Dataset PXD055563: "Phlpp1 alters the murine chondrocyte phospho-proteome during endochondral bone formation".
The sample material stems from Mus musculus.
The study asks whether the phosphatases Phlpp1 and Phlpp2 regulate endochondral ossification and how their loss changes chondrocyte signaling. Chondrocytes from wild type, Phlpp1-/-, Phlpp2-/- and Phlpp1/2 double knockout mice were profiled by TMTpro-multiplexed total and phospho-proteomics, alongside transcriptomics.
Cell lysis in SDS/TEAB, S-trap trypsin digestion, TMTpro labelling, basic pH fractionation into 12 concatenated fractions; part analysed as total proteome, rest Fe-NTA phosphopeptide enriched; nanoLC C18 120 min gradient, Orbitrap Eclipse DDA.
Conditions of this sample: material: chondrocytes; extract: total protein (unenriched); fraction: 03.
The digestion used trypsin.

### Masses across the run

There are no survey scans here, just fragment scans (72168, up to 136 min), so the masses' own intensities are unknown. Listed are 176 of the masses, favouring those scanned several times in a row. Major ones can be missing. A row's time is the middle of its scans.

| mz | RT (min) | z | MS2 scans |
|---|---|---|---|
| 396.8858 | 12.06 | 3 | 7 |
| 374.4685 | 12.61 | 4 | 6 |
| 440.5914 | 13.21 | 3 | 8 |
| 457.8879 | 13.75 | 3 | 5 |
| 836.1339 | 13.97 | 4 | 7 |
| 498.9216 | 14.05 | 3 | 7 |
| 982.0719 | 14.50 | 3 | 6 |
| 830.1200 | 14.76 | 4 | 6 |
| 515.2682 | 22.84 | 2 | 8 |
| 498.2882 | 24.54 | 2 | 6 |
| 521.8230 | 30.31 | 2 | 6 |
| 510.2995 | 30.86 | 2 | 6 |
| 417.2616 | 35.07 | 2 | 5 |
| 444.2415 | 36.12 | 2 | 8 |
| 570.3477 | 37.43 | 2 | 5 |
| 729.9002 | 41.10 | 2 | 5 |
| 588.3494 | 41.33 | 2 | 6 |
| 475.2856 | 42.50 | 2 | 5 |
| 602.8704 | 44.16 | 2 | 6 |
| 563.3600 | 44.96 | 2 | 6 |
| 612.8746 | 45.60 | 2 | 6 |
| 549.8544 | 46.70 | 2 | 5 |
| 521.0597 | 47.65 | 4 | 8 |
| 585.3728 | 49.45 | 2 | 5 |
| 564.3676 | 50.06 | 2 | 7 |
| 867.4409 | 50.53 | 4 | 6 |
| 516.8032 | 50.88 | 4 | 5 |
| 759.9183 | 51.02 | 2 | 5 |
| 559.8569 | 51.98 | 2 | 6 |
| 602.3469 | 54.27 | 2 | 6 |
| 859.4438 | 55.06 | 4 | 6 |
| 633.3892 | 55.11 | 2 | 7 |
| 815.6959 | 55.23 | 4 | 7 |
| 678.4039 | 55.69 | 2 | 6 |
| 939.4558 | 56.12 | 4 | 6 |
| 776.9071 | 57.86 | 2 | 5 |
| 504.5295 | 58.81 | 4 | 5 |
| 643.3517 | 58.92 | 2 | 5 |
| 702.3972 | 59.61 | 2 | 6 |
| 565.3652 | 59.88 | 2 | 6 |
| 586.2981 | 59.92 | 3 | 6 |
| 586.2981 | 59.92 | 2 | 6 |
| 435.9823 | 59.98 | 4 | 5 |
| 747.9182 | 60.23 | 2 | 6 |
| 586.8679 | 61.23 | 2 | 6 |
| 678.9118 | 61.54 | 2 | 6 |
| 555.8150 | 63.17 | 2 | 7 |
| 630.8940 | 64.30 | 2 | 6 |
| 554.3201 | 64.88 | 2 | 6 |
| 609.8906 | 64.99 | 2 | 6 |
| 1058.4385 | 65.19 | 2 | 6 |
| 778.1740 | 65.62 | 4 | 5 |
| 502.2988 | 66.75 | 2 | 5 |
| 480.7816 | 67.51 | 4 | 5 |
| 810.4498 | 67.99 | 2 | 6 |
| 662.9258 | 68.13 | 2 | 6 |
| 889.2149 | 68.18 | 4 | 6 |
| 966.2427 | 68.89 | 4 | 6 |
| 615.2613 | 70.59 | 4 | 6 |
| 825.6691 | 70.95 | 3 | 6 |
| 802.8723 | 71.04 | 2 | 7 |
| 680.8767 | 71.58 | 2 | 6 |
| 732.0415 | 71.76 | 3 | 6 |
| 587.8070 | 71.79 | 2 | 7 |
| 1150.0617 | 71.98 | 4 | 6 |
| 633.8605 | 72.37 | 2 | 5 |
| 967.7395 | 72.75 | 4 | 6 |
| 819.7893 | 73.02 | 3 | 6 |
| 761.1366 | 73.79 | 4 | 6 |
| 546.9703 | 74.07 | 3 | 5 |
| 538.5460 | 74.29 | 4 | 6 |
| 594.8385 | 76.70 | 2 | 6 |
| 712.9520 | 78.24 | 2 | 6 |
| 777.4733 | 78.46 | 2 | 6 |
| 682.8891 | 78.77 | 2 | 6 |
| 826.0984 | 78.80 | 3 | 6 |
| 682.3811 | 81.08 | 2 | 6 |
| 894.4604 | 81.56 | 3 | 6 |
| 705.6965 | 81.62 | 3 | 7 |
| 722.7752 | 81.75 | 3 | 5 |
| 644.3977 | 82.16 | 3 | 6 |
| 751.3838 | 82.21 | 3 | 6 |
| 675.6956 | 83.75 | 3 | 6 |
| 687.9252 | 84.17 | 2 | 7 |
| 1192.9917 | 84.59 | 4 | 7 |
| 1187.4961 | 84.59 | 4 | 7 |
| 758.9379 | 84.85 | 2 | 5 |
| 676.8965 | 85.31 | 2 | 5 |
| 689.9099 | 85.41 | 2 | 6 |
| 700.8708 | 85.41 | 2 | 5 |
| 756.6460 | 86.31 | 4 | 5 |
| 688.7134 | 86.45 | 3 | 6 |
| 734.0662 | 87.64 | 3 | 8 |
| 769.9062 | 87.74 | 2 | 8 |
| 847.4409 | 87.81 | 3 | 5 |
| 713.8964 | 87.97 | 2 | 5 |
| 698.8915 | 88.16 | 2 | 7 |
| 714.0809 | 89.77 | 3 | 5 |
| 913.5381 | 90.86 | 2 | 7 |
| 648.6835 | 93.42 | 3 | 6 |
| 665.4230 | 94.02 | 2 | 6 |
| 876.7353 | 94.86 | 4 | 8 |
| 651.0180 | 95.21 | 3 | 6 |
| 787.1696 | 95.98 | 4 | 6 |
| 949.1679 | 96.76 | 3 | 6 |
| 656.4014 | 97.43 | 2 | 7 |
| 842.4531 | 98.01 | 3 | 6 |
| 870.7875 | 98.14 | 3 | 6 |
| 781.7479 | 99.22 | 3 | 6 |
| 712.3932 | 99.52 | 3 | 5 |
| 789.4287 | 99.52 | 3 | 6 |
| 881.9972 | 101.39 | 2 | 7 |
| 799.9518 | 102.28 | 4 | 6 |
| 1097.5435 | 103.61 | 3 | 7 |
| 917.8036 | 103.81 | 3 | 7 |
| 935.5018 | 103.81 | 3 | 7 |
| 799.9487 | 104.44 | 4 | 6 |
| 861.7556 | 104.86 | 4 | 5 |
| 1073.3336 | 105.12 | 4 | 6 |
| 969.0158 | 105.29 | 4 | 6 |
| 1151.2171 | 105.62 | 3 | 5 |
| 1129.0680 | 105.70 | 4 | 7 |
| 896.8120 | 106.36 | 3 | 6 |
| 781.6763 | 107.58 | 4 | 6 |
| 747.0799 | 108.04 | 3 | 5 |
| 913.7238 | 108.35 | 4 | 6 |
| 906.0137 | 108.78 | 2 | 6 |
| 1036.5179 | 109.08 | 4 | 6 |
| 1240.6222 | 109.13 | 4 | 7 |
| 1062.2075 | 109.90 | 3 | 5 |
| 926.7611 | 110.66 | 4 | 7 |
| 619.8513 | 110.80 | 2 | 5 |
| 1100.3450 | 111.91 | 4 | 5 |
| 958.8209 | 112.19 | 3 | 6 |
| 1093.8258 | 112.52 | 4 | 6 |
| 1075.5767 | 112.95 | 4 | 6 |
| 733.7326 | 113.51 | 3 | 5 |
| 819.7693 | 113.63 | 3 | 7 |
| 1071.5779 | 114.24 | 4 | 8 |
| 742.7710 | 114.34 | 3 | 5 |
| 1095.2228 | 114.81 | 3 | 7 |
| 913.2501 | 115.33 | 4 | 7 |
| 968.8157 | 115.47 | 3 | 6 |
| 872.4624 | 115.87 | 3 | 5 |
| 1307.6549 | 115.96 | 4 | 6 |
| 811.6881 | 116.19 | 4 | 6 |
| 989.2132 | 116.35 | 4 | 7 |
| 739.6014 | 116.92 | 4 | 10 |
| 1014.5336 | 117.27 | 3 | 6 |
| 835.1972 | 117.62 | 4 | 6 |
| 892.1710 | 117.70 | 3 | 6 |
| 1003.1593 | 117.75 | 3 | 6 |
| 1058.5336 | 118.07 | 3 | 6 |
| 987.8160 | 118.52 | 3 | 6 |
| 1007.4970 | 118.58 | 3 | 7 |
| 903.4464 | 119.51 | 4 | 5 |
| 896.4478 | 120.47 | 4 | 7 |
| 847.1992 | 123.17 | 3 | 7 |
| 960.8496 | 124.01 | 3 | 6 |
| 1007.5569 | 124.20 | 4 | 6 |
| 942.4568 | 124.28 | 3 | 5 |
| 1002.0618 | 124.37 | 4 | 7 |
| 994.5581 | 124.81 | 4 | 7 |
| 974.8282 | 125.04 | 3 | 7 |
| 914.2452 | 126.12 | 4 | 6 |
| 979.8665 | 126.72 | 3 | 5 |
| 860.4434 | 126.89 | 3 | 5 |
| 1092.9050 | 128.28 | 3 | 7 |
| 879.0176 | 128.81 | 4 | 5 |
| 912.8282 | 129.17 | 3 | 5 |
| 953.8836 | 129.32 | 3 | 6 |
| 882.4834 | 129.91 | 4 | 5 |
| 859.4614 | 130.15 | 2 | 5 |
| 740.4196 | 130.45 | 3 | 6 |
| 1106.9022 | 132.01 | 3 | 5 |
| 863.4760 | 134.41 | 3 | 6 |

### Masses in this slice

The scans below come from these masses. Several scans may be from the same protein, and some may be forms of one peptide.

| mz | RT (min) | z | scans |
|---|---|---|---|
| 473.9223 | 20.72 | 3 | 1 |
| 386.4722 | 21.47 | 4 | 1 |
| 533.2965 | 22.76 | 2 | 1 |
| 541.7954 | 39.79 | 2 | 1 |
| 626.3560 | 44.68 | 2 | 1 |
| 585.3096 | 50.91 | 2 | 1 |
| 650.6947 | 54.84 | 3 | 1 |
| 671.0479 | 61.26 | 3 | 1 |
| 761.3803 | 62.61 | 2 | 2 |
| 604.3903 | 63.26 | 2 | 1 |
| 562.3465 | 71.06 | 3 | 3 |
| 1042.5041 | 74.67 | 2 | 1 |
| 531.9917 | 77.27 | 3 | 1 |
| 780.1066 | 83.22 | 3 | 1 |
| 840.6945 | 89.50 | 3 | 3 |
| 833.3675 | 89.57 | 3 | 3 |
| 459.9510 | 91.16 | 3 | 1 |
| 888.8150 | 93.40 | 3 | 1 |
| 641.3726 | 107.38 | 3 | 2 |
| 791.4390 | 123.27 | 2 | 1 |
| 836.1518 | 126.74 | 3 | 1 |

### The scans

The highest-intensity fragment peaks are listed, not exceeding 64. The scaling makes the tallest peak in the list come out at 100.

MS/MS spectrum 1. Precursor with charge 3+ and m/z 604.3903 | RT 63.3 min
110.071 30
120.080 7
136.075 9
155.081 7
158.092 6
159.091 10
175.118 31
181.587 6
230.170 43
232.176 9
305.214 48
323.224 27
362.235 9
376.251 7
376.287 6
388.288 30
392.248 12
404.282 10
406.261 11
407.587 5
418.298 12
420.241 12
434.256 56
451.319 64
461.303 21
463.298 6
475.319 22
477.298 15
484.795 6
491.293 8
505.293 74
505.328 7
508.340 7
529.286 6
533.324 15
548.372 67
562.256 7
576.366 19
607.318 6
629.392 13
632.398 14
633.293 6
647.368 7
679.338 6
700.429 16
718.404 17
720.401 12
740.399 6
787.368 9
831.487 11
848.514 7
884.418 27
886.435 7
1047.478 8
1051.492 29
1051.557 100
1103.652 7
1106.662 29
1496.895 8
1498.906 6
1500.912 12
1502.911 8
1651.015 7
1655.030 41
Rank 1: (+304.21)-EVANLK(+304.21)PK(+304.21)
P(correct): 90%
Not ruled out: none
From: Transcription elongation factor SPT5 (Supt5h, O55201)
Fragment assignments:
mz,ion
305.214,tag ion
406.261,a1
434.256,b1
451.319,y1
505.328,a2
533.324,b2
548.372,y2
576.366,a3
632.398,b6(2+)
718.404,b4
831.487,b5
Looks chimeric with: (+304.21)-GIPGAVGAPGPAGASGDR (3+, m/z 604.33): y1 175.118, b2 475.319, y6 562.256, b4 629.392, y7 633.293, b5 700.429, y9 787.368, y10 884.418

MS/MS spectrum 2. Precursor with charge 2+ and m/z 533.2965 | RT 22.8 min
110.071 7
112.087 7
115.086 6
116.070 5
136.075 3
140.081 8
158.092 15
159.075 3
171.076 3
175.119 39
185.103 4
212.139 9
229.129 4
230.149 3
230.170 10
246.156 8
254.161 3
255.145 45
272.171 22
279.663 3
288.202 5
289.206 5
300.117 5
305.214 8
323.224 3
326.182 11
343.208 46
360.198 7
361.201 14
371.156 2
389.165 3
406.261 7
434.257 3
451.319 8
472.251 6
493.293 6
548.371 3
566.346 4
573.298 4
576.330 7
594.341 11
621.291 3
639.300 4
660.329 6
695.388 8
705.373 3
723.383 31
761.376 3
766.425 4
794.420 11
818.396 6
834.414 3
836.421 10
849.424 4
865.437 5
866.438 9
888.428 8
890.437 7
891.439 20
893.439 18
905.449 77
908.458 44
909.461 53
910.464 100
Rank 1: (+304.21)-TSTEAPR
P(correct): 99%
Not ruled out: none
From: TBC1 domain family member 5 (Tbc1d5, Q80XQ2) (or a close relative)
Fragment assignments:
mz,ion
112.087,immonium R-NH3
158.092,y1-NH3
175.119,y1
254.161,y2-H2O
255.145,y2-NH3
272.171,y2
305.214,tag ion
326.182,y3-NH3
343.208,y3
389.165,STEA internal
406.261,b1
472.251,y4
493.293,b2
566.346,a3
573.298,y5
576.330,b3-H2O
594.341,b3
660.329,y6
695.388,a4
705.373,b4-H2O
723.383,b4
766.425,a5
794.420,b5

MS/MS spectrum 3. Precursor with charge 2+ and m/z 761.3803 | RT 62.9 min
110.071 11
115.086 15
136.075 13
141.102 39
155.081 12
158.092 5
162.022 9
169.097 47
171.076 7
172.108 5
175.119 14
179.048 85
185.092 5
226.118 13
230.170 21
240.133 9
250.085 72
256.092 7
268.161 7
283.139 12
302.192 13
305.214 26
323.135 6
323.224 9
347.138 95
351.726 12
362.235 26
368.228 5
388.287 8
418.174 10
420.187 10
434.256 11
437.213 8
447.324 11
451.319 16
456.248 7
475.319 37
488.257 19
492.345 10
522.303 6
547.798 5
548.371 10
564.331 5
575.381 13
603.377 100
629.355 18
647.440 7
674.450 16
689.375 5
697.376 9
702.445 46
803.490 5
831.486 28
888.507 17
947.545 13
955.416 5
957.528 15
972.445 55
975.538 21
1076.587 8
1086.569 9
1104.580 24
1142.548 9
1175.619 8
Rank 1: (+304.21)-GLQVEGSEAPAC(+57.02)
P(correct): 99%
Not ruled out: none
From: Thimet oligopeptidase (Thop1, Q8C1A5)
Fragment assignments:
mz,ion
141.102,AP-CO internal
169.097,AP internal
179.048,y1
240.133,APA internal
250.085,y2
305.214,tag ion
347.138,y3
362.235,b1
418.174,y4
447.324,a2
475.319,b2
575.381,a3
603.377,b3
674.450,a4
702.445,b4
803.490,a5
831.486,b5
888.507,b6
947.545,a7
957.528,b7-H2O
975.538,b7
1076.587,a8
1086.569,b8-H2O
1104.580,b8
1175.619,b9

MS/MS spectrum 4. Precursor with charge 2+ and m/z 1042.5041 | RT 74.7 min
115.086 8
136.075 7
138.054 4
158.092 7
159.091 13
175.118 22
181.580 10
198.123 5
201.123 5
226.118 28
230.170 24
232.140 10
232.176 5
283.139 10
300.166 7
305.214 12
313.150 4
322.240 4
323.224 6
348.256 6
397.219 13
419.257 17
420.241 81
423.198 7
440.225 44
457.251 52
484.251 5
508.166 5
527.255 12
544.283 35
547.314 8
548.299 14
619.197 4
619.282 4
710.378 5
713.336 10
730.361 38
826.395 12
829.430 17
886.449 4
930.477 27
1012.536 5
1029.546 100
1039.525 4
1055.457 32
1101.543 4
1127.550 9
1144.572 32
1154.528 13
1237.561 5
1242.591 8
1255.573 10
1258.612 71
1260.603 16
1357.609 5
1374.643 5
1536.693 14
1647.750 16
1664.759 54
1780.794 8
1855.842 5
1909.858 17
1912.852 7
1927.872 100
Rank 1: (+304.21)-N(+0.98)QYDNDVTVWSPQGR
P(correct): 98%
Not ruled out: none
From: Proteasome subunit alpha type-1 (Psma1, Q9R1P4)
Fragment assignments:
mz,ion
136.075,immonium Y
158.092,y1-NH3
159.091,immonium W
175.118,y1
198.123,PQ-CO internal
201.123,VT internal
226.118,PQ internal
232.140,y2
283.139,PQG internal
305.214,tag ion
313.150,SPQ internal
420.241,b1
440.225,y4-NH3
457.251,y4
508.166,YDND internal
527.255,y5-NH3
544.283,y5
548.299,b2
713.336,y6-NH3
730.361,y6
826.395,b4
829.430,y7
930.477,y8
1029.546,y9
1055.457,b6
1127.550,y10-NH3
1144.572,y10
1154.528,b7
1237.561,b8-H2O
1255.573,b8
1258.612,y11
1536.693,y13
1647.750,y14-NH3
1664.759,y14

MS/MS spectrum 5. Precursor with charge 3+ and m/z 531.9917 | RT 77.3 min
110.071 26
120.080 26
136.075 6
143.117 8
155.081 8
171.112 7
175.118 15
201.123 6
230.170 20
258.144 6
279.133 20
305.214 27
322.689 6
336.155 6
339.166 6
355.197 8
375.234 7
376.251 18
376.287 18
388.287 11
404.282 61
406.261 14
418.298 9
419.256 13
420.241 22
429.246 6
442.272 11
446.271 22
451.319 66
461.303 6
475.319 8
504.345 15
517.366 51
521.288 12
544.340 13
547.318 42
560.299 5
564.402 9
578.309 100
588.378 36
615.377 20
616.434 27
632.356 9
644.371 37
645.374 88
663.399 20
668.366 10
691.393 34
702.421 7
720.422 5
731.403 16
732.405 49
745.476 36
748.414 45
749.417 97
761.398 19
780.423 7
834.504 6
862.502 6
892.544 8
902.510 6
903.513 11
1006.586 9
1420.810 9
Rank 1: (+304.21)-VLVEFNHK(+304.21)
P(correct): 99%
Not ruled out: none
From: COMM domain-containing protein 10 (Commd10, Q8JZY2)
Fragment assignments:
mz,ion
110.071,immonium H
120.080,immonium F
305.214,tag ion
376.287,a1
404.282,b1
451.319,y1
517.366,b2
588.378,y2
616.434,b3
702.421,y3
745.476,b4
892.544,b5
1006.586,b6
Looks chimeric with: (+304.21)-DTGLGLSPTASLR (3+, m/z 531.30): y1 175.118, y3 375.234, y4 446.271, b2 521.288, y5 547.318, b3 578.309, y6 644.371, b4 691.393, y7 731.403, b5 748.414

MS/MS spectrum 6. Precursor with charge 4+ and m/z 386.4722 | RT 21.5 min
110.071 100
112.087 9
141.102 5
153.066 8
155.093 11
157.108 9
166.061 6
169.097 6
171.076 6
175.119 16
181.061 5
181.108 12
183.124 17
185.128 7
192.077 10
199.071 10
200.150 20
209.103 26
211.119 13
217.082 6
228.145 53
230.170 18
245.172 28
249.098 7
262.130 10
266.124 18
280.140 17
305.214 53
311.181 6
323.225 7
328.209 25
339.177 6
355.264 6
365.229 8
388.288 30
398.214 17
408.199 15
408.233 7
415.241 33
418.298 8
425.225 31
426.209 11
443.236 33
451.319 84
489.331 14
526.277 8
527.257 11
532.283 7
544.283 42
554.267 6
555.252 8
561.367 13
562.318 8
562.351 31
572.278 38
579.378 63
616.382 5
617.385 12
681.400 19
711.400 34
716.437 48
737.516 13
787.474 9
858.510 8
Rank 1: RAQSELAAHQK(+304.21)
P(correct): 99%
Not ruled out: none
From: Proteasome subunit alpha type-1 (Psma1, Q9R1P4)
Fragment assignments:
mz,ion
110.071,immonium H
112.087,immonium R-NH3
181.108,AH-CO internal
185.128,LA internal
199.071,SE-H2O internal
200.150,a2
209.103,AH internal
211.119,b2-NH3
217.082,SE internal
228.145,b2
266.124,HQ internal
280.140,AAH internal
305.214,tag ion
328.209,a3
339.177,b3-NH3
408.199,AAHQ internal
415.241,a4
425.225,b4-H2O
426.209,b4-NH3
443.236,b4
451.319,y1
544.283,a5
554.267,b5-H2O
555.252,b5-NH3
561.367,y2-H2O
562.351,y2-NH3
572.278,b5
579.378,y2
716.437,y3
787.474,y4
858.510,y5

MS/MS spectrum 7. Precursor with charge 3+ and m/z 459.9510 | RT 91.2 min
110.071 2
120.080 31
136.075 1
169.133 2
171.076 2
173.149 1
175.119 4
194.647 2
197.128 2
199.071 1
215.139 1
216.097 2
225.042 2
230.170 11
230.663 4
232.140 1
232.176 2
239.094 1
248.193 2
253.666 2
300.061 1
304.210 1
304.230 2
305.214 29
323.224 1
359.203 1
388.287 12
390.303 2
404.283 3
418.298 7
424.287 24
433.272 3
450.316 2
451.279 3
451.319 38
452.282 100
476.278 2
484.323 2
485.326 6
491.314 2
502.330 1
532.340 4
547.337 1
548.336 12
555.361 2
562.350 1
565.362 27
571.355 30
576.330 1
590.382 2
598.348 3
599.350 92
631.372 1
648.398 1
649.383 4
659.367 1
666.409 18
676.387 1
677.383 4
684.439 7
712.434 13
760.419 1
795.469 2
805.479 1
Rank 1: LTLRDLQSK(+304.21)
P(correct): 95%
Not ruled out: none
From: ADP-ribosylation factor-binding protein GGA1 (Gga1, Q8R0H9)
Fragment assignments:
mz,ion
197.128,b2-H2O
215.139,b2
305.214,tag ion
451.319,y1
484.323,b4
571.355,a5
599.350,b5
648.398,y3-H2O
649.383,y3-NH3
666.409,y3
684.439,a6
712.434,b6

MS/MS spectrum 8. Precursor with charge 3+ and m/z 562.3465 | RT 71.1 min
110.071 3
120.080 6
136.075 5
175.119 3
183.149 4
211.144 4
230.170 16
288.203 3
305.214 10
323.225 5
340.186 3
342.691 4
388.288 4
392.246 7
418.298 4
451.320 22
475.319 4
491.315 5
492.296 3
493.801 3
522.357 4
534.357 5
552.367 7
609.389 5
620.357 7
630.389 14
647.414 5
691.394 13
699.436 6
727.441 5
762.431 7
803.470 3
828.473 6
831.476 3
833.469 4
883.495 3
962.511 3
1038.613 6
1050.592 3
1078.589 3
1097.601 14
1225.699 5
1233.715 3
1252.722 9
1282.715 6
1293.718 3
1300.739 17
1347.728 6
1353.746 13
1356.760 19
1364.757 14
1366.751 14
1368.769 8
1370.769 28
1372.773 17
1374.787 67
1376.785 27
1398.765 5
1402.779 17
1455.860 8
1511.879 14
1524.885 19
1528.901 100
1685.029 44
Rank 1: (+304.21)-SVRPLEFTK(+304.21)
P(correct): 90%
Not ruled out: none
From: Matrilin-3 (Matn3, O35701)
Fragment assignments:
mz,ion
120.080,immonium F
305.214,tag ion
392.246,b1
451.320,y1
491.315,b2
493.801,b6(2+)
534.357,y2-H2O
552.367,y2
630.389,b3-NH3
647.414,b3
699.436,y3
727.441,b4-NH3
828.473,y4
1038.613,y6
1685.029,precursor

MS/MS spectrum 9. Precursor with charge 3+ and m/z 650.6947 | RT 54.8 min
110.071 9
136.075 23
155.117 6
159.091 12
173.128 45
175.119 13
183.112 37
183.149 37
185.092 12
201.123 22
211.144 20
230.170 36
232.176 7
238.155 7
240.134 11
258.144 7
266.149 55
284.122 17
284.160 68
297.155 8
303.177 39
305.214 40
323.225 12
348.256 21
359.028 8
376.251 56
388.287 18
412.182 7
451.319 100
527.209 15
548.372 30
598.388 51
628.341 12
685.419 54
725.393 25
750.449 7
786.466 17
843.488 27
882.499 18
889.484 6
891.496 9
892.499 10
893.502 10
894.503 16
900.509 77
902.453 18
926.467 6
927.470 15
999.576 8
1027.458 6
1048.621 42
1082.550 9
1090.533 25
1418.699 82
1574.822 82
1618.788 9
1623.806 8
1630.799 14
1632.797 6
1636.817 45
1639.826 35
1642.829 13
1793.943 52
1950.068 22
Rank 1: (+304.21)-APGEQDWASRPK(+304.21)
P(correct): 90%
Not ruled out: none
From: Interferon regulatory factor 2-binding protein 2 (Irf2bp2, E9Q1P8)
Fragment assignments:
mz,ion
159.091,immonium W
284.122,PGE internal
305.214,tag ion
348.256,a1
376.251,b1
412.182,PGEQ internal
451.319,y1
527.209,PGEQD internal
548.372,y2
902.453,b6
1048.621,y6
1574.822,y11
1950.068,precursor

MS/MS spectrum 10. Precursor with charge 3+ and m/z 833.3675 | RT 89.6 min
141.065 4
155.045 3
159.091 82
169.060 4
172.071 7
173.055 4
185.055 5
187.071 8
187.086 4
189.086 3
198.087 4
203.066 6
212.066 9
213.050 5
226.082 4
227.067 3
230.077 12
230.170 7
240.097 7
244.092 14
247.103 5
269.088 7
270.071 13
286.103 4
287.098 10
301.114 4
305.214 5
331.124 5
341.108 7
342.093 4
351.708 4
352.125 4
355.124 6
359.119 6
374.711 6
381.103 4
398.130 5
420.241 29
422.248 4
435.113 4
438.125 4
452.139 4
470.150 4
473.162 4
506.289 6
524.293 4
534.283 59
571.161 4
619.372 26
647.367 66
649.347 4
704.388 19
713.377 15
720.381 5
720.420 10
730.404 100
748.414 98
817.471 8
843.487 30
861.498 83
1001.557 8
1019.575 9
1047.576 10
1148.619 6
Rank 1: (+304.21)-DNLTLWTSDQQDDDGGEGNN
P(correct): 90%
Not ruled out: none
From: 14-3-3 protein gamma (Ywhag, P61982)
Fragment assignments:
mz,ion
159.091,immonium W
169.060,GE-H2O internal
172.071,GN internal
173.055,DG internal
185.055,SD-H2O internal
187.071,GE internal
189.086,TS internal
203.066,SD internal
230.077,y2-NH3
244.092,DQ internal
247.103,y2
287.098,y3-NH3
301.114,EGN internal
305.214,tag ion
331.124,SDQ internal
359.119,QDD internal
420.241,b1
473.162,y5-NH3
506.289,a2
534.283,b2
619.372,a3
647.367,b3
720.420,a4
730.404,b4-H2O
748.414,b4
843.487,b5-H2O
861.498,b5
1047.576,b6
1148.619,b7

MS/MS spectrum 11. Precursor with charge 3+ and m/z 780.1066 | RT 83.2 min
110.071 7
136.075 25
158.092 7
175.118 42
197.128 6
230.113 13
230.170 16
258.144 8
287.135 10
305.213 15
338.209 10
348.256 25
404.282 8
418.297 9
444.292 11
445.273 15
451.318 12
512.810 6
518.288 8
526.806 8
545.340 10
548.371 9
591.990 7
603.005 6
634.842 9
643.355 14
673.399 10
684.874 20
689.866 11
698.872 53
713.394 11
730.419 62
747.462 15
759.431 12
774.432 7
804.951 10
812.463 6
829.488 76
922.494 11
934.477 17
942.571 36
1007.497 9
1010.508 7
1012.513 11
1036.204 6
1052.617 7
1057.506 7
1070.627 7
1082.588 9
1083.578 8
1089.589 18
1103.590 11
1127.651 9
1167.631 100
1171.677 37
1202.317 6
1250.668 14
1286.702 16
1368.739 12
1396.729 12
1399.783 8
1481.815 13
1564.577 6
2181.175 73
Rank 1: (+304.21)-VRDTYLDTQIVGQTGVIR
P(correct): 99%
Not ruled out: none
From: Transcription elongation factor SPT5 (Supt5h, O55201)
Fragment assignments:
mz,ion
136.075,immonium Y
158.092,y1-NH3
175.118,y1
230.113,TQ internal
258.144,TGV internal
287.135,GQT internal
305.213,tag ion
338.209,b3(2+)
404.282,b1
444.292,y4
518.288,b6-NH3(2+)
526.806,b6(2+)
545.340,y5
634.842,b8(2+)
673.399,y6
689.866,b9-H2O(2+)
698.872,b9(2+)
713.394,y7-NH3
730.419,y7
759.431,b4-NH3
774.432,precursor-NH3(3+)
804.951,b11(2+)
812.463,y8-NH3
829.488,y8
922.494,b5-NH3
942.571,y9
1070.627,y10
1082.588,b17(2+)
1167.631,b7
1171.677,y11
1250.668,b8-H2O
1286.702,y12
1368.739,a9
1396.729,b9
1399.783,y13

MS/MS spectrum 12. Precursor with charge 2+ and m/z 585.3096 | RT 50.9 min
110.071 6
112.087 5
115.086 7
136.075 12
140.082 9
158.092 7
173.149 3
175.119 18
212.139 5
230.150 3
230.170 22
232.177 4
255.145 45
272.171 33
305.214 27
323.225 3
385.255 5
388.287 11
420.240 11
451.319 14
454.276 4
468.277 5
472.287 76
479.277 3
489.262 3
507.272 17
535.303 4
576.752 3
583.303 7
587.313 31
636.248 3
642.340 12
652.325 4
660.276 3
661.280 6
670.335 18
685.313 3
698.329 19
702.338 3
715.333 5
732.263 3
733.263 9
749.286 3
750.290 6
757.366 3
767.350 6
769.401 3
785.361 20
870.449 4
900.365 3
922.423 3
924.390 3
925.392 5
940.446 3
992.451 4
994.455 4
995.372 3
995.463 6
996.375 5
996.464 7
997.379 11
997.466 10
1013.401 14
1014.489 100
Rank 1: (+304.21)-YDDSIPR
P(correct): 99%
Not ruled out: none
From: Integrin alpha-6 (Itga6, Q61739)
Fragment assignments:
mz,ion
112.087,immonium R-NH3
136.075,immonium Y
158.092,y1-NH3
175.119,y1
255.145,y2-NH3
272.171,y2
305.214,tag ion
385.255,y3
454.276,y4-H2O
468.277,b1
472.287,y4
583.303,b2
587.313,y5
670.335,a3
685.313,y6-NH3
698.329,b3
702.338,y6
757.366,a4
767.350,b4-H2O
785.361,b4

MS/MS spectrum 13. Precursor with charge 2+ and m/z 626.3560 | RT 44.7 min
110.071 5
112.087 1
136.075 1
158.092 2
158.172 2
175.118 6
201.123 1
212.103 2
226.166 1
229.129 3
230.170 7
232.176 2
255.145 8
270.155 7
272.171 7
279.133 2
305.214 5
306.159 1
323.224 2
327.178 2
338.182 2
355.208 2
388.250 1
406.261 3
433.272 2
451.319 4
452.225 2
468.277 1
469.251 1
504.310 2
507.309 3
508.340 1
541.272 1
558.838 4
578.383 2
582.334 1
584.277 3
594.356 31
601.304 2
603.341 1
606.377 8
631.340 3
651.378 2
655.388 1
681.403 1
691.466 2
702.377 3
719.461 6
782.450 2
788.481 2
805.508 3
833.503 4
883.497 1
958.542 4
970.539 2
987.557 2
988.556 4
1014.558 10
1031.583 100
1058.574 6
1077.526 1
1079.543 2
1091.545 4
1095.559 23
Rank 1: (+304.21)-TTVINM(+15.99)PR
P(correct): 90%
Not ruled out: none
From: Interferon-induced transmembrane protein 3 (Ifitm3, Q9CQW9) (or a close relative)
Fragment assignments:
mz,ion
112.087,immonium R-NH3
158.092,y1-NH3
175.118,y1
255.145,y2-NH3
272.171,y2
305.214,tag ion
355.208,y3-CH4SO
406.261,b1
469.251,y4-CH4SO
507.309,b2
578.383,a3
582.334,y5-CH4SO
594.356,precursor-CH4SO(2+)
606.377,b3
681.403,y6-CH4SO
691.466,a4
719.461,b4
782.450,y7-CH4SO
805.508,a5
833.503,b5

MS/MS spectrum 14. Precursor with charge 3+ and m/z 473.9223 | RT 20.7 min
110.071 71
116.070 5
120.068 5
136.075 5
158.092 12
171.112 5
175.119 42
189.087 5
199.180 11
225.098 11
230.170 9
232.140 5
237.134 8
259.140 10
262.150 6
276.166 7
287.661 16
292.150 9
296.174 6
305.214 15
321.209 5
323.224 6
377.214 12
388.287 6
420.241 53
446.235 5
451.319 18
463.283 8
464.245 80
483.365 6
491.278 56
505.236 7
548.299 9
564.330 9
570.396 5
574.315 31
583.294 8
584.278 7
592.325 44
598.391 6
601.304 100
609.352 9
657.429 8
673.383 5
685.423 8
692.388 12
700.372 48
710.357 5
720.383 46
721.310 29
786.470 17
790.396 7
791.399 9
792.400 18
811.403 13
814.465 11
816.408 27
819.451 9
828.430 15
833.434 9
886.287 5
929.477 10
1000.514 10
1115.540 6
Rank 1: (+304.21)-DATQVHSTTR
P(correct): 99%
Not ruled out: none
From: Interferon regulatory factor 2-binding protein 2 (Irf2bp2, E9Q1P8)
Fragment assignments:
mz,ion
110.071,immonium H
158.092,y1-NH3
175.119,y1
189.087,ST internal
225.098,HS internal
237.134,VH internal
259.140,y2-NH3
276.166,y2
292.150,y5-H2O(2+)
305.214,tag ion
377.214,y3
420.241,b1
446.235,y4-H2O
463.283,a2
464.245,y4
491.278,b2
564.330,a3
574.315,b3-H2O
583.294,y5-H2O
584.278,y5-NH3
592.325,b3
601.304,y5
692.388,a4
700.372,y6
720.383,b4
811.403,y7-NH3
819.451,b5
828.430,y7
929.477,y8
1000.514,y9

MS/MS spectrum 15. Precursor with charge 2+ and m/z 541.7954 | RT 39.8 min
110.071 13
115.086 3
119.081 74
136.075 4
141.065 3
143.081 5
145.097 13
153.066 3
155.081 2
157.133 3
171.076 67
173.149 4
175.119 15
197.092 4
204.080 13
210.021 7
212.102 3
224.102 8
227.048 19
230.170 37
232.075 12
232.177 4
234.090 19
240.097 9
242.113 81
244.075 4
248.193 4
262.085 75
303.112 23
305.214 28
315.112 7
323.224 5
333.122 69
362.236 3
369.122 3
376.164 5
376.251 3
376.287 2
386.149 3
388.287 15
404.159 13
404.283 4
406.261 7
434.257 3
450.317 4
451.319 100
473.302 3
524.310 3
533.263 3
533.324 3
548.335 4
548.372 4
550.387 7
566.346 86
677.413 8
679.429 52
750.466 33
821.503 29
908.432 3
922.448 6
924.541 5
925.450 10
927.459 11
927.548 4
Rank 1: TC(+57.02)AALDK(+304.21)
P(correct): 98%
Not ruled out: none
From: Matrilin-3 (Matn3, O35701)
Fragment assignments:
mz,ion
115.086,AA-CO internal
143.081,AA internal
204.080,C(+57.02)A-CO internal
232.075,C(+57.02)A internal
234.090,a2
244.075,b2-H2O
262.085,b2
303.112,C(+57.02)AA internal
305.214,tag ion
315.112,b3-H2O
333.122,b3
376.164,a4
386.149,b4-H2O
404.159,b4
451.319,y1
548.335,y2-H2O
566.346,y2
679.429,y3
750.466,y4
821.503,y5

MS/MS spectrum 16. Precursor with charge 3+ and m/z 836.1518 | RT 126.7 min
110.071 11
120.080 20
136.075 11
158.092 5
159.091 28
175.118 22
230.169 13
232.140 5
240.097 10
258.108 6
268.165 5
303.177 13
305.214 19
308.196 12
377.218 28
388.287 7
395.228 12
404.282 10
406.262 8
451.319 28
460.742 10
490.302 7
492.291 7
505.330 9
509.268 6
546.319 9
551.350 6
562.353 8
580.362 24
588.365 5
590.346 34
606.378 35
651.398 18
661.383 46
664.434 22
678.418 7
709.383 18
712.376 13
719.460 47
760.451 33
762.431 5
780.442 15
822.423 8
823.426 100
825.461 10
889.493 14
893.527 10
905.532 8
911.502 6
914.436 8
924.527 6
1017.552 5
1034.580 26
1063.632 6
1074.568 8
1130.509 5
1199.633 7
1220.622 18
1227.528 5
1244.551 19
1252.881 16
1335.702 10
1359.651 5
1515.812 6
Rank 1: (+304.21)-PSGYNPPISILGILEAEK(+304.21)
P(correct): 99%
Not ruled out: none
From: Integrin alpha-6 (Itga6, Q61739)
Fragment assignments:
mz,ion
136.075,immonium Y
305.214,tag ion
308.196,PPI internal
395.228,PPIS internal
451.319,y1
546.319,b3
562.353,y2-H2O
580.362,y2
651.398,y3
709.383,b4
762.431,y4-H2O
780.442,y4
823.426,b5
893.527,y5
1063.632,y7
1199.633,b9-H2O

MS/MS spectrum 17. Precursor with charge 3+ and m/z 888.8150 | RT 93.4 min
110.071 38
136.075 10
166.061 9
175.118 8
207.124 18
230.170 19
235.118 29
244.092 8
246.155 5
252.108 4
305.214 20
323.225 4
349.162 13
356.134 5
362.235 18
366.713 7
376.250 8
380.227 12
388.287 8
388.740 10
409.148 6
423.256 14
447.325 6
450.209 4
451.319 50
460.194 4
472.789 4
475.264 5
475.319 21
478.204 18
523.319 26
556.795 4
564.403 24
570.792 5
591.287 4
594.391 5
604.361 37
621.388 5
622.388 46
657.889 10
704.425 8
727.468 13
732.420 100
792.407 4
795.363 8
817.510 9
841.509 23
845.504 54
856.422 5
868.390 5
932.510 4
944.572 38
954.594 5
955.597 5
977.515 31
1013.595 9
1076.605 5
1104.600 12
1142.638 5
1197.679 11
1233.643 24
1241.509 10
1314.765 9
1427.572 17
Rank 1: (+304.21)-GLEQIVC(+57.02)EPHNEINYLK(+304.21)
P(correct): 99%
Not ruled out: none
From: Integrin alpha-6 (Itga6, Q61739)
Fragment assignments:
mz,ion
110.071,immonium H
136.075,immonium Y
207.124,PH-CO internal
235.118,PH internal
244.092,NE internal
252.108,HN internal
305.214,tag ion
349.162,PHN internal
362.235,b1
447.325,a2
451.319,y1
475.319,b2
478.204,EPHN internal
564.403,y2
591.287,PHNEI internal
604.361,b3
704.425,a4
727.468,y3
732.420,b4
817.510,a5
841.509,y4
845.504,b5
944.572,b6
954.594,y5
955.597,y5 iso1
1076.605,a7
1104.600,b7
1197.679,y7
1233.643,b8

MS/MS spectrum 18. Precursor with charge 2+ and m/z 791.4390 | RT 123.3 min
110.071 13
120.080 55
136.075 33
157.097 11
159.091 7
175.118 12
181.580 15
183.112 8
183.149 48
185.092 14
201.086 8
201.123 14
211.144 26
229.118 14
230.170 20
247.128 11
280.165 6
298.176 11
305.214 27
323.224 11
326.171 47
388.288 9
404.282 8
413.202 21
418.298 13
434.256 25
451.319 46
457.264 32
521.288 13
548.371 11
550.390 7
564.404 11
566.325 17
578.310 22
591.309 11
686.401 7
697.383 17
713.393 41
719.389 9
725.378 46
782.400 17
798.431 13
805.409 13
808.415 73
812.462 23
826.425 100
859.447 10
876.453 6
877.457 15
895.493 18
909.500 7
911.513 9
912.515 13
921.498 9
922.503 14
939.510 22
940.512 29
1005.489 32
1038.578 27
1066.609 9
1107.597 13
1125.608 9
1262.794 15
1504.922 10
Rank 1: (+304.21)-ESGFTIVSPLDI
P(correct): 99%
Not ruled out: none
From: TBC1 domain family member 5 (Tbc1d5, Q80XQ2)
Fragment assignments:
mz,ion
120.080,immonium F
229.118,y2-H2O
247.128,y2
280.165,SPL-H2O internal
298.176,SPL internal
305.214,tag ion
326.171,PLD internal
413.202,SPLD internal
434.256,b1
457.264,y4
521.288,b2
578.310,b3
697.383,a4
725.378,b4
798.431,a5
808.415,b5-H2O
826.425,b5
911.513,a6
921.498,b6-H2O
939.510,b6
1038.578,b7
1107.597,b8-H2O
1125.608,b8

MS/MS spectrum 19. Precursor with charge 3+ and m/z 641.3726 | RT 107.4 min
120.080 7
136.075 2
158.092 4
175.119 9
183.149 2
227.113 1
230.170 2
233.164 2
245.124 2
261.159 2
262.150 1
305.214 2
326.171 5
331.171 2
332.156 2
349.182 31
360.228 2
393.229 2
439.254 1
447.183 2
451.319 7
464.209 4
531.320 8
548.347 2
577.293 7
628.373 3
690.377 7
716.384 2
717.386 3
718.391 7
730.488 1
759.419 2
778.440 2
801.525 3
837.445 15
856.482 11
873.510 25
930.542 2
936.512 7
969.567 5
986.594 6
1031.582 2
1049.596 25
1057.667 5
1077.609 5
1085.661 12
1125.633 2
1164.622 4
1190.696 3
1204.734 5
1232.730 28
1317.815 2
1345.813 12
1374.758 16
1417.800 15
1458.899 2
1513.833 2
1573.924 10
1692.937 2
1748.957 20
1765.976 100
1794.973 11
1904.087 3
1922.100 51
Rank 1: (+304.21)-SRPLDLVFIIDSSR
P(correct): 99%
Not ruled out: none
From: Matrilin-3 (Matn3, O35701)
Fragment assignments:
mz,ion
120.080,immonium F
158.092,y1-NH3
175.119,y1
233.164,FI-CO internal
245.124,y2-NH3
261.159,FI internal
262.150,y2
305.214,tag ion
326.171,PLD internal
331.171,y3-H2O
332.156,y3-NH3
349.182,y3
360.228,LVF internal
439.254,PLDL internal
447.183,y4-NH3
464.209,y4
531.320,b2-NH3
548.347,b2
577.293,y5
628.373,b3-NH3
690.377,y6
837.445,y7
856.482,b5-NH3
873.510,b5
936.512,y8
969.567,b6-NH3
986.594,b6
1031.582,y9-H2O
1049.596,y9
1057.667,a7
1085.661,b7
1164.622,y10
1204.734,a8
1232.730,b8
1317.815,a9
1345.813,b9
1374.758,y12
1458.899,b10
1513.833,y13-NH3
1573.924,b11
1922.100,precursor

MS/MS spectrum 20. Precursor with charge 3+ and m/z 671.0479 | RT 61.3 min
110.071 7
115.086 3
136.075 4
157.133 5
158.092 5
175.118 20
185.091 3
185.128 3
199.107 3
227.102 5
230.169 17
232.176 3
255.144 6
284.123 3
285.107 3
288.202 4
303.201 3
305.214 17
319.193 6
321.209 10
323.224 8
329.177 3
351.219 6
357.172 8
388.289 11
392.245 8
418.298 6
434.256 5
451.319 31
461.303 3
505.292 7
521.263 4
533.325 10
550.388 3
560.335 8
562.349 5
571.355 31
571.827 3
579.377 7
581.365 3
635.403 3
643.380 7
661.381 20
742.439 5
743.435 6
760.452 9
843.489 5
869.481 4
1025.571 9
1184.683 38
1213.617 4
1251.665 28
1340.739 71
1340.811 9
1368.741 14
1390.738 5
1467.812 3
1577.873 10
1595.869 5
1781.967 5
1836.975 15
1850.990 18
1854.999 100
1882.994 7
Rank 1: (+304.21)-EAVRPEVGPEVQQLR
P(correct): 99%
Not ruled out: none
From: Kelch-like protein 42 (Klhl42, Q8BFQ9)
Fragment assignments:
mz,ion
158.092,y1-NH3
175.118,y1
284.123,GPE internal
288.202,y2
305.214,tag ion
434.256,b1
505.292,b2
571.827,b8(2+)
743.435,b4-NH3
869.481,y7
1025.571,y9
1251.665,y11
1340.739,a10
1368.741,b10
1390.738,y12-NH3
1467.812,b11
1577.873,y14
1595.869,b12

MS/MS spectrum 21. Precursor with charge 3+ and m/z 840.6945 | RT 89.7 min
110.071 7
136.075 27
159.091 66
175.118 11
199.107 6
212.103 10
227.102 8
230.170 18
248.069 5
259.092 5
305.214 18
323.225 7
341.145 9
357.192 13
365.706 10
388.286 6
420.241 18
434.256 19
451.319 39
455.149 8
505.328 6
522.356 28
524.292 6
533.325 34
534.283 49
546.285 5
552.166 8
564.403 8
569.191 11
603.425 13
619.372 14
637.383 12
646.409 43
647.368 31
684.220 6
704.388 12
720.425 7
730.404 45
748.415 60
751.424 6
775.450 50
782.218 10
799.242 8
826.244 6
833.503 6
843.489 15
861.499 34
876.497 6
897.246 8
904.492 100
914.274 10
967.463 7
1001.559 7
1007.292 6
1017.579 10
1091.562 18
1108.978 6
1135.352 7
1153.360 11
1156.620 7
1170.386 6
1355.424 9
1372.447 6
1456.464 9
Relative to scan 10, this peptide measures about 21.98 Da heavier. The peaks in common include scan 10's b1, b2, b3, b4 and b5.
Rank 1: (+304.21)-DNLTLWTSDQQDDDGGEGNN plus a sodium ion in place of a proton (+21.982 Da), site not determined
P(correct): 90%
Not ruled out: none
From: 14-3-3 protein gamma (Ywhag, P61982)
Fragment assignments:
mz,ion
159.091,immonium W
305.214,tag ion
420.241,b1
455.149,y4
534.283,b2
552.166,y6-NH3
569.191,y6
619.372,a3
647.368,b3
684.220,y7
730.404,b4-H2O
748.415,b4
782.218,y8-NH3
799.242,y8
833.503,a5
843.489,b5-H2O
861.499,b5
897.246,y9-NH3
914.274,y9
1153.360,y11-NH3
1170.386,y11
1355.424,y13-NH3
1372.447,y13
1456.464,y14-NH3

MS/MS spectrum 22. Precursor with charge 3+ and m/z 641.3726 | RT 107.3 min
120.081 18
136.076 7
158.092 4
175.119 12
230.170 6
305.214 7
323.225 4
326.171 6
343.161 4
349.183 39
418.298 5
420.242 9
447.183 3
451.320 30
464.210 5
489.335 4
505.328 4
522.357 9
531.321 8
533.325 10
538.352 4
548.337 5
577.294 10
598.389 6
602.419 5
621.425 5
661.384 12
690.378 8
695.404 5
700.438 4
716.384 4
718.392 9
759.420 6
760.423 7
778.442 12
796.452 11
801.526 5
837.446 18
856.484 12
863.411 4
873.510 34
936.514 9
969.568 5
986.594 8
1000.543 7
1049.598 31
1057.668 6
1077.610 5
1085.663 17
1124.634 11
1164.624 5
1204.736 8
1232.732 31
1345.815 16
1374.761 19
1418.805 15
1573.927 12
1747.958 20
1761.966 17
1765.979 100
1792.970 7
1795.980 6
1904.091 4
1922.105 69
The same precursor as scan 19 and at about the same time. Shared peaks include that scan's y4, y5, y6, y7, y8, y9, y10 and y12.
Rank 1: (+304.21)-SRPLDLVFIIDSSR
P(correct): 99%
Not ruled out: none
From: Matrilin-3 (Matn3, O35701)
Fragment assignments:
mz,ion
120.081,immonium F
158.092,y1-NH3
175.119,y1
305.214,tag ion
326.171,PLD internal
349.183,y3
447.183,y4-NH3
464.210,y4
531.321,b2-NH3
577.294,y5
690.378,y6
837.446,y7
856.484,b5-NH3
873.510,b5
936.514,y8
969.568,b6-NH3
986.594,b6
1049.598,y9
1057.668,a7
1085.663,b7
1164.624,y10
1204.736,a8
1232.732,b8
1345.815,b9
1374.761,y12
1573.927,b11
1922.105,precursor
Looks chimeric with: (+304.21)-GVSFTFGAEVVAK(+304.21) (3+, m/z 640.71): y1 451.320, y2 522.357, b3 548.337, y3 621.425, b4 695.404, b5 796.452, b7 1000.543

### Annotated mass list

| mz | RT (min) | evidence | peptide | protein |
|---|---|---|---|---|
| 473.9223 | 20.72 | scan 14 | (+304.21)-DATQVHSTTR | Irf2bp2 |
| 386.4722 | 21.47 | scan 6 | RAQSELAAHQK(+304.21) | Psma1 |
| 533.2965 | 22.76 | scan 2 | (+304.21)-TSTEAPR | Tbc1d5 (or a close relative) |
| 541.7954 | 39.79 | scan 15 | TC(+57.02)AALDK(+304.21) | Matn3 |
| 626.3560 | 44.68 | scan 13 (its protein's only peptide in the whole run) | (+304.21)-TTVINM(+15.99)PR | Ifitm3 (or a close relative) (rests on one peptide) |
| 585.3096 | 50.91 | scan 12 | (+304.21)-YDDSIPR | Itga6 |
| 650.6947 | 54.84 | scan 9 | (+304.21)-APGEQDWASRPK(+304.21) | Irf2bp2 |
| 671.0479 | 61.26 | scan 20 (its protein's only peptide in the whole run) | (+304.21)-EAVRPEVGPEVQQLR | Klhl42 (rests on one peptide) |
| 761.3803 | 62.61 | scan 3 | (+304.21)-GLQVEGSEAPAC(+57.02) | Thop1 |
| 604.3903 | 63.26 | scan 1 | (+304.21)-EVANLK(+304.21)PK(+304.21) | Supt5h |
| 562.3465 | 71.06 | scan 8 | (+304.21)-SVRPLEFTK(+304.21) | Matn3 |
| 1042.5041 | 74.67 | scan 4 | (+304.21)-N(+0.98)QYDNDVTVWSPQGR | Psma1 |
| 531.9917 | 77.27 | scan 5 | (+304.21)-VLVEFNHK(+304.21) | Commd10 |
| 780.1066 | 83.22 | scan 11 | (+304.21)-VRDTYLDTQIVGQTGVIR | Supt5h |
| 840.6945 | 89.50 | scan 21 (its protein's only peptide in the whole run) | (+304.21)-DNLTLWTSDQQDDDGGEGNN and a sodium ion in place of a proton (+21.982 Da), position not fixed by the fragments | Ywhag (rests on one peptide) |
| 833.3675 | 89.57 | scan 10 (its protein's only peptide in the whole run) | (+304.21)-DNLTLWTSDQQDDDGGEGNN | Ywhag (rests on one peptide) |
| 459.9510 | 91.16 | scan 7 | LTLRDLQSK(+304.21) | Gga1 |
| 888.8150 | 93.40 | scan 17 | (+304.21)-GLEQIVC(+57.02)EPHNEINYLK(+304.21) | Itga6 |
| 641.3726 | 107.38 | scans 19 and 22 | (+304.21)-SRPLDLVFIIDSSR | Matn3 |
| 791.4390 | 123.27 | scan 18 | (+304.21)-ESGFTIVSPLDI | Tbc1d5 |
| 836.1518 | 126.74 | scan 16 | (+304.21)-PSGYNPPISILGILEAEK(+304.21) | Itga6 |

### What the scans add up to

- Scans 1 and 11: 2 peptides of Transcription elongation factor SPT5 (Supt5h, O55201). These scans cover residues 267-274 and 982-999 of its 1082 residues.
- Scans 2 and 18: 2 peptides of TBC1 domain family member 5 (Tbc1d5, Q80XQ2). These scans cover residues 499-505 and 804-815 of its 815 residues. 1 of the peptides could also come from a close relative.
- Scans 4 and 6: 2 peptides of Proteasome subunit alpha type-1 (Psma1, Q9R1P4). These scans cover residues 4-18 and 51-61 of its 263 residues.
- Scans 8, 15, 19 and 22: 3 peptides of Matrilin-3 (Matn3, O35701). These scans cover residues 74-96 and 340-346 of its 481 residues.
- Scans 9 and 14: 2 peptides of Interferon regulatory factor 2-binding protein 2 (Irf2bp2, E9Q1P8). These scans cover residues 274-285 and 426-435 of its 570 residues.
- Scans 12, 16 and 17: 3 peptides of Integrin alpha-6 (Itga6, Q61739). These scans cover residues 509-526, 875-891 and 1047-1053 of its 1091 residues.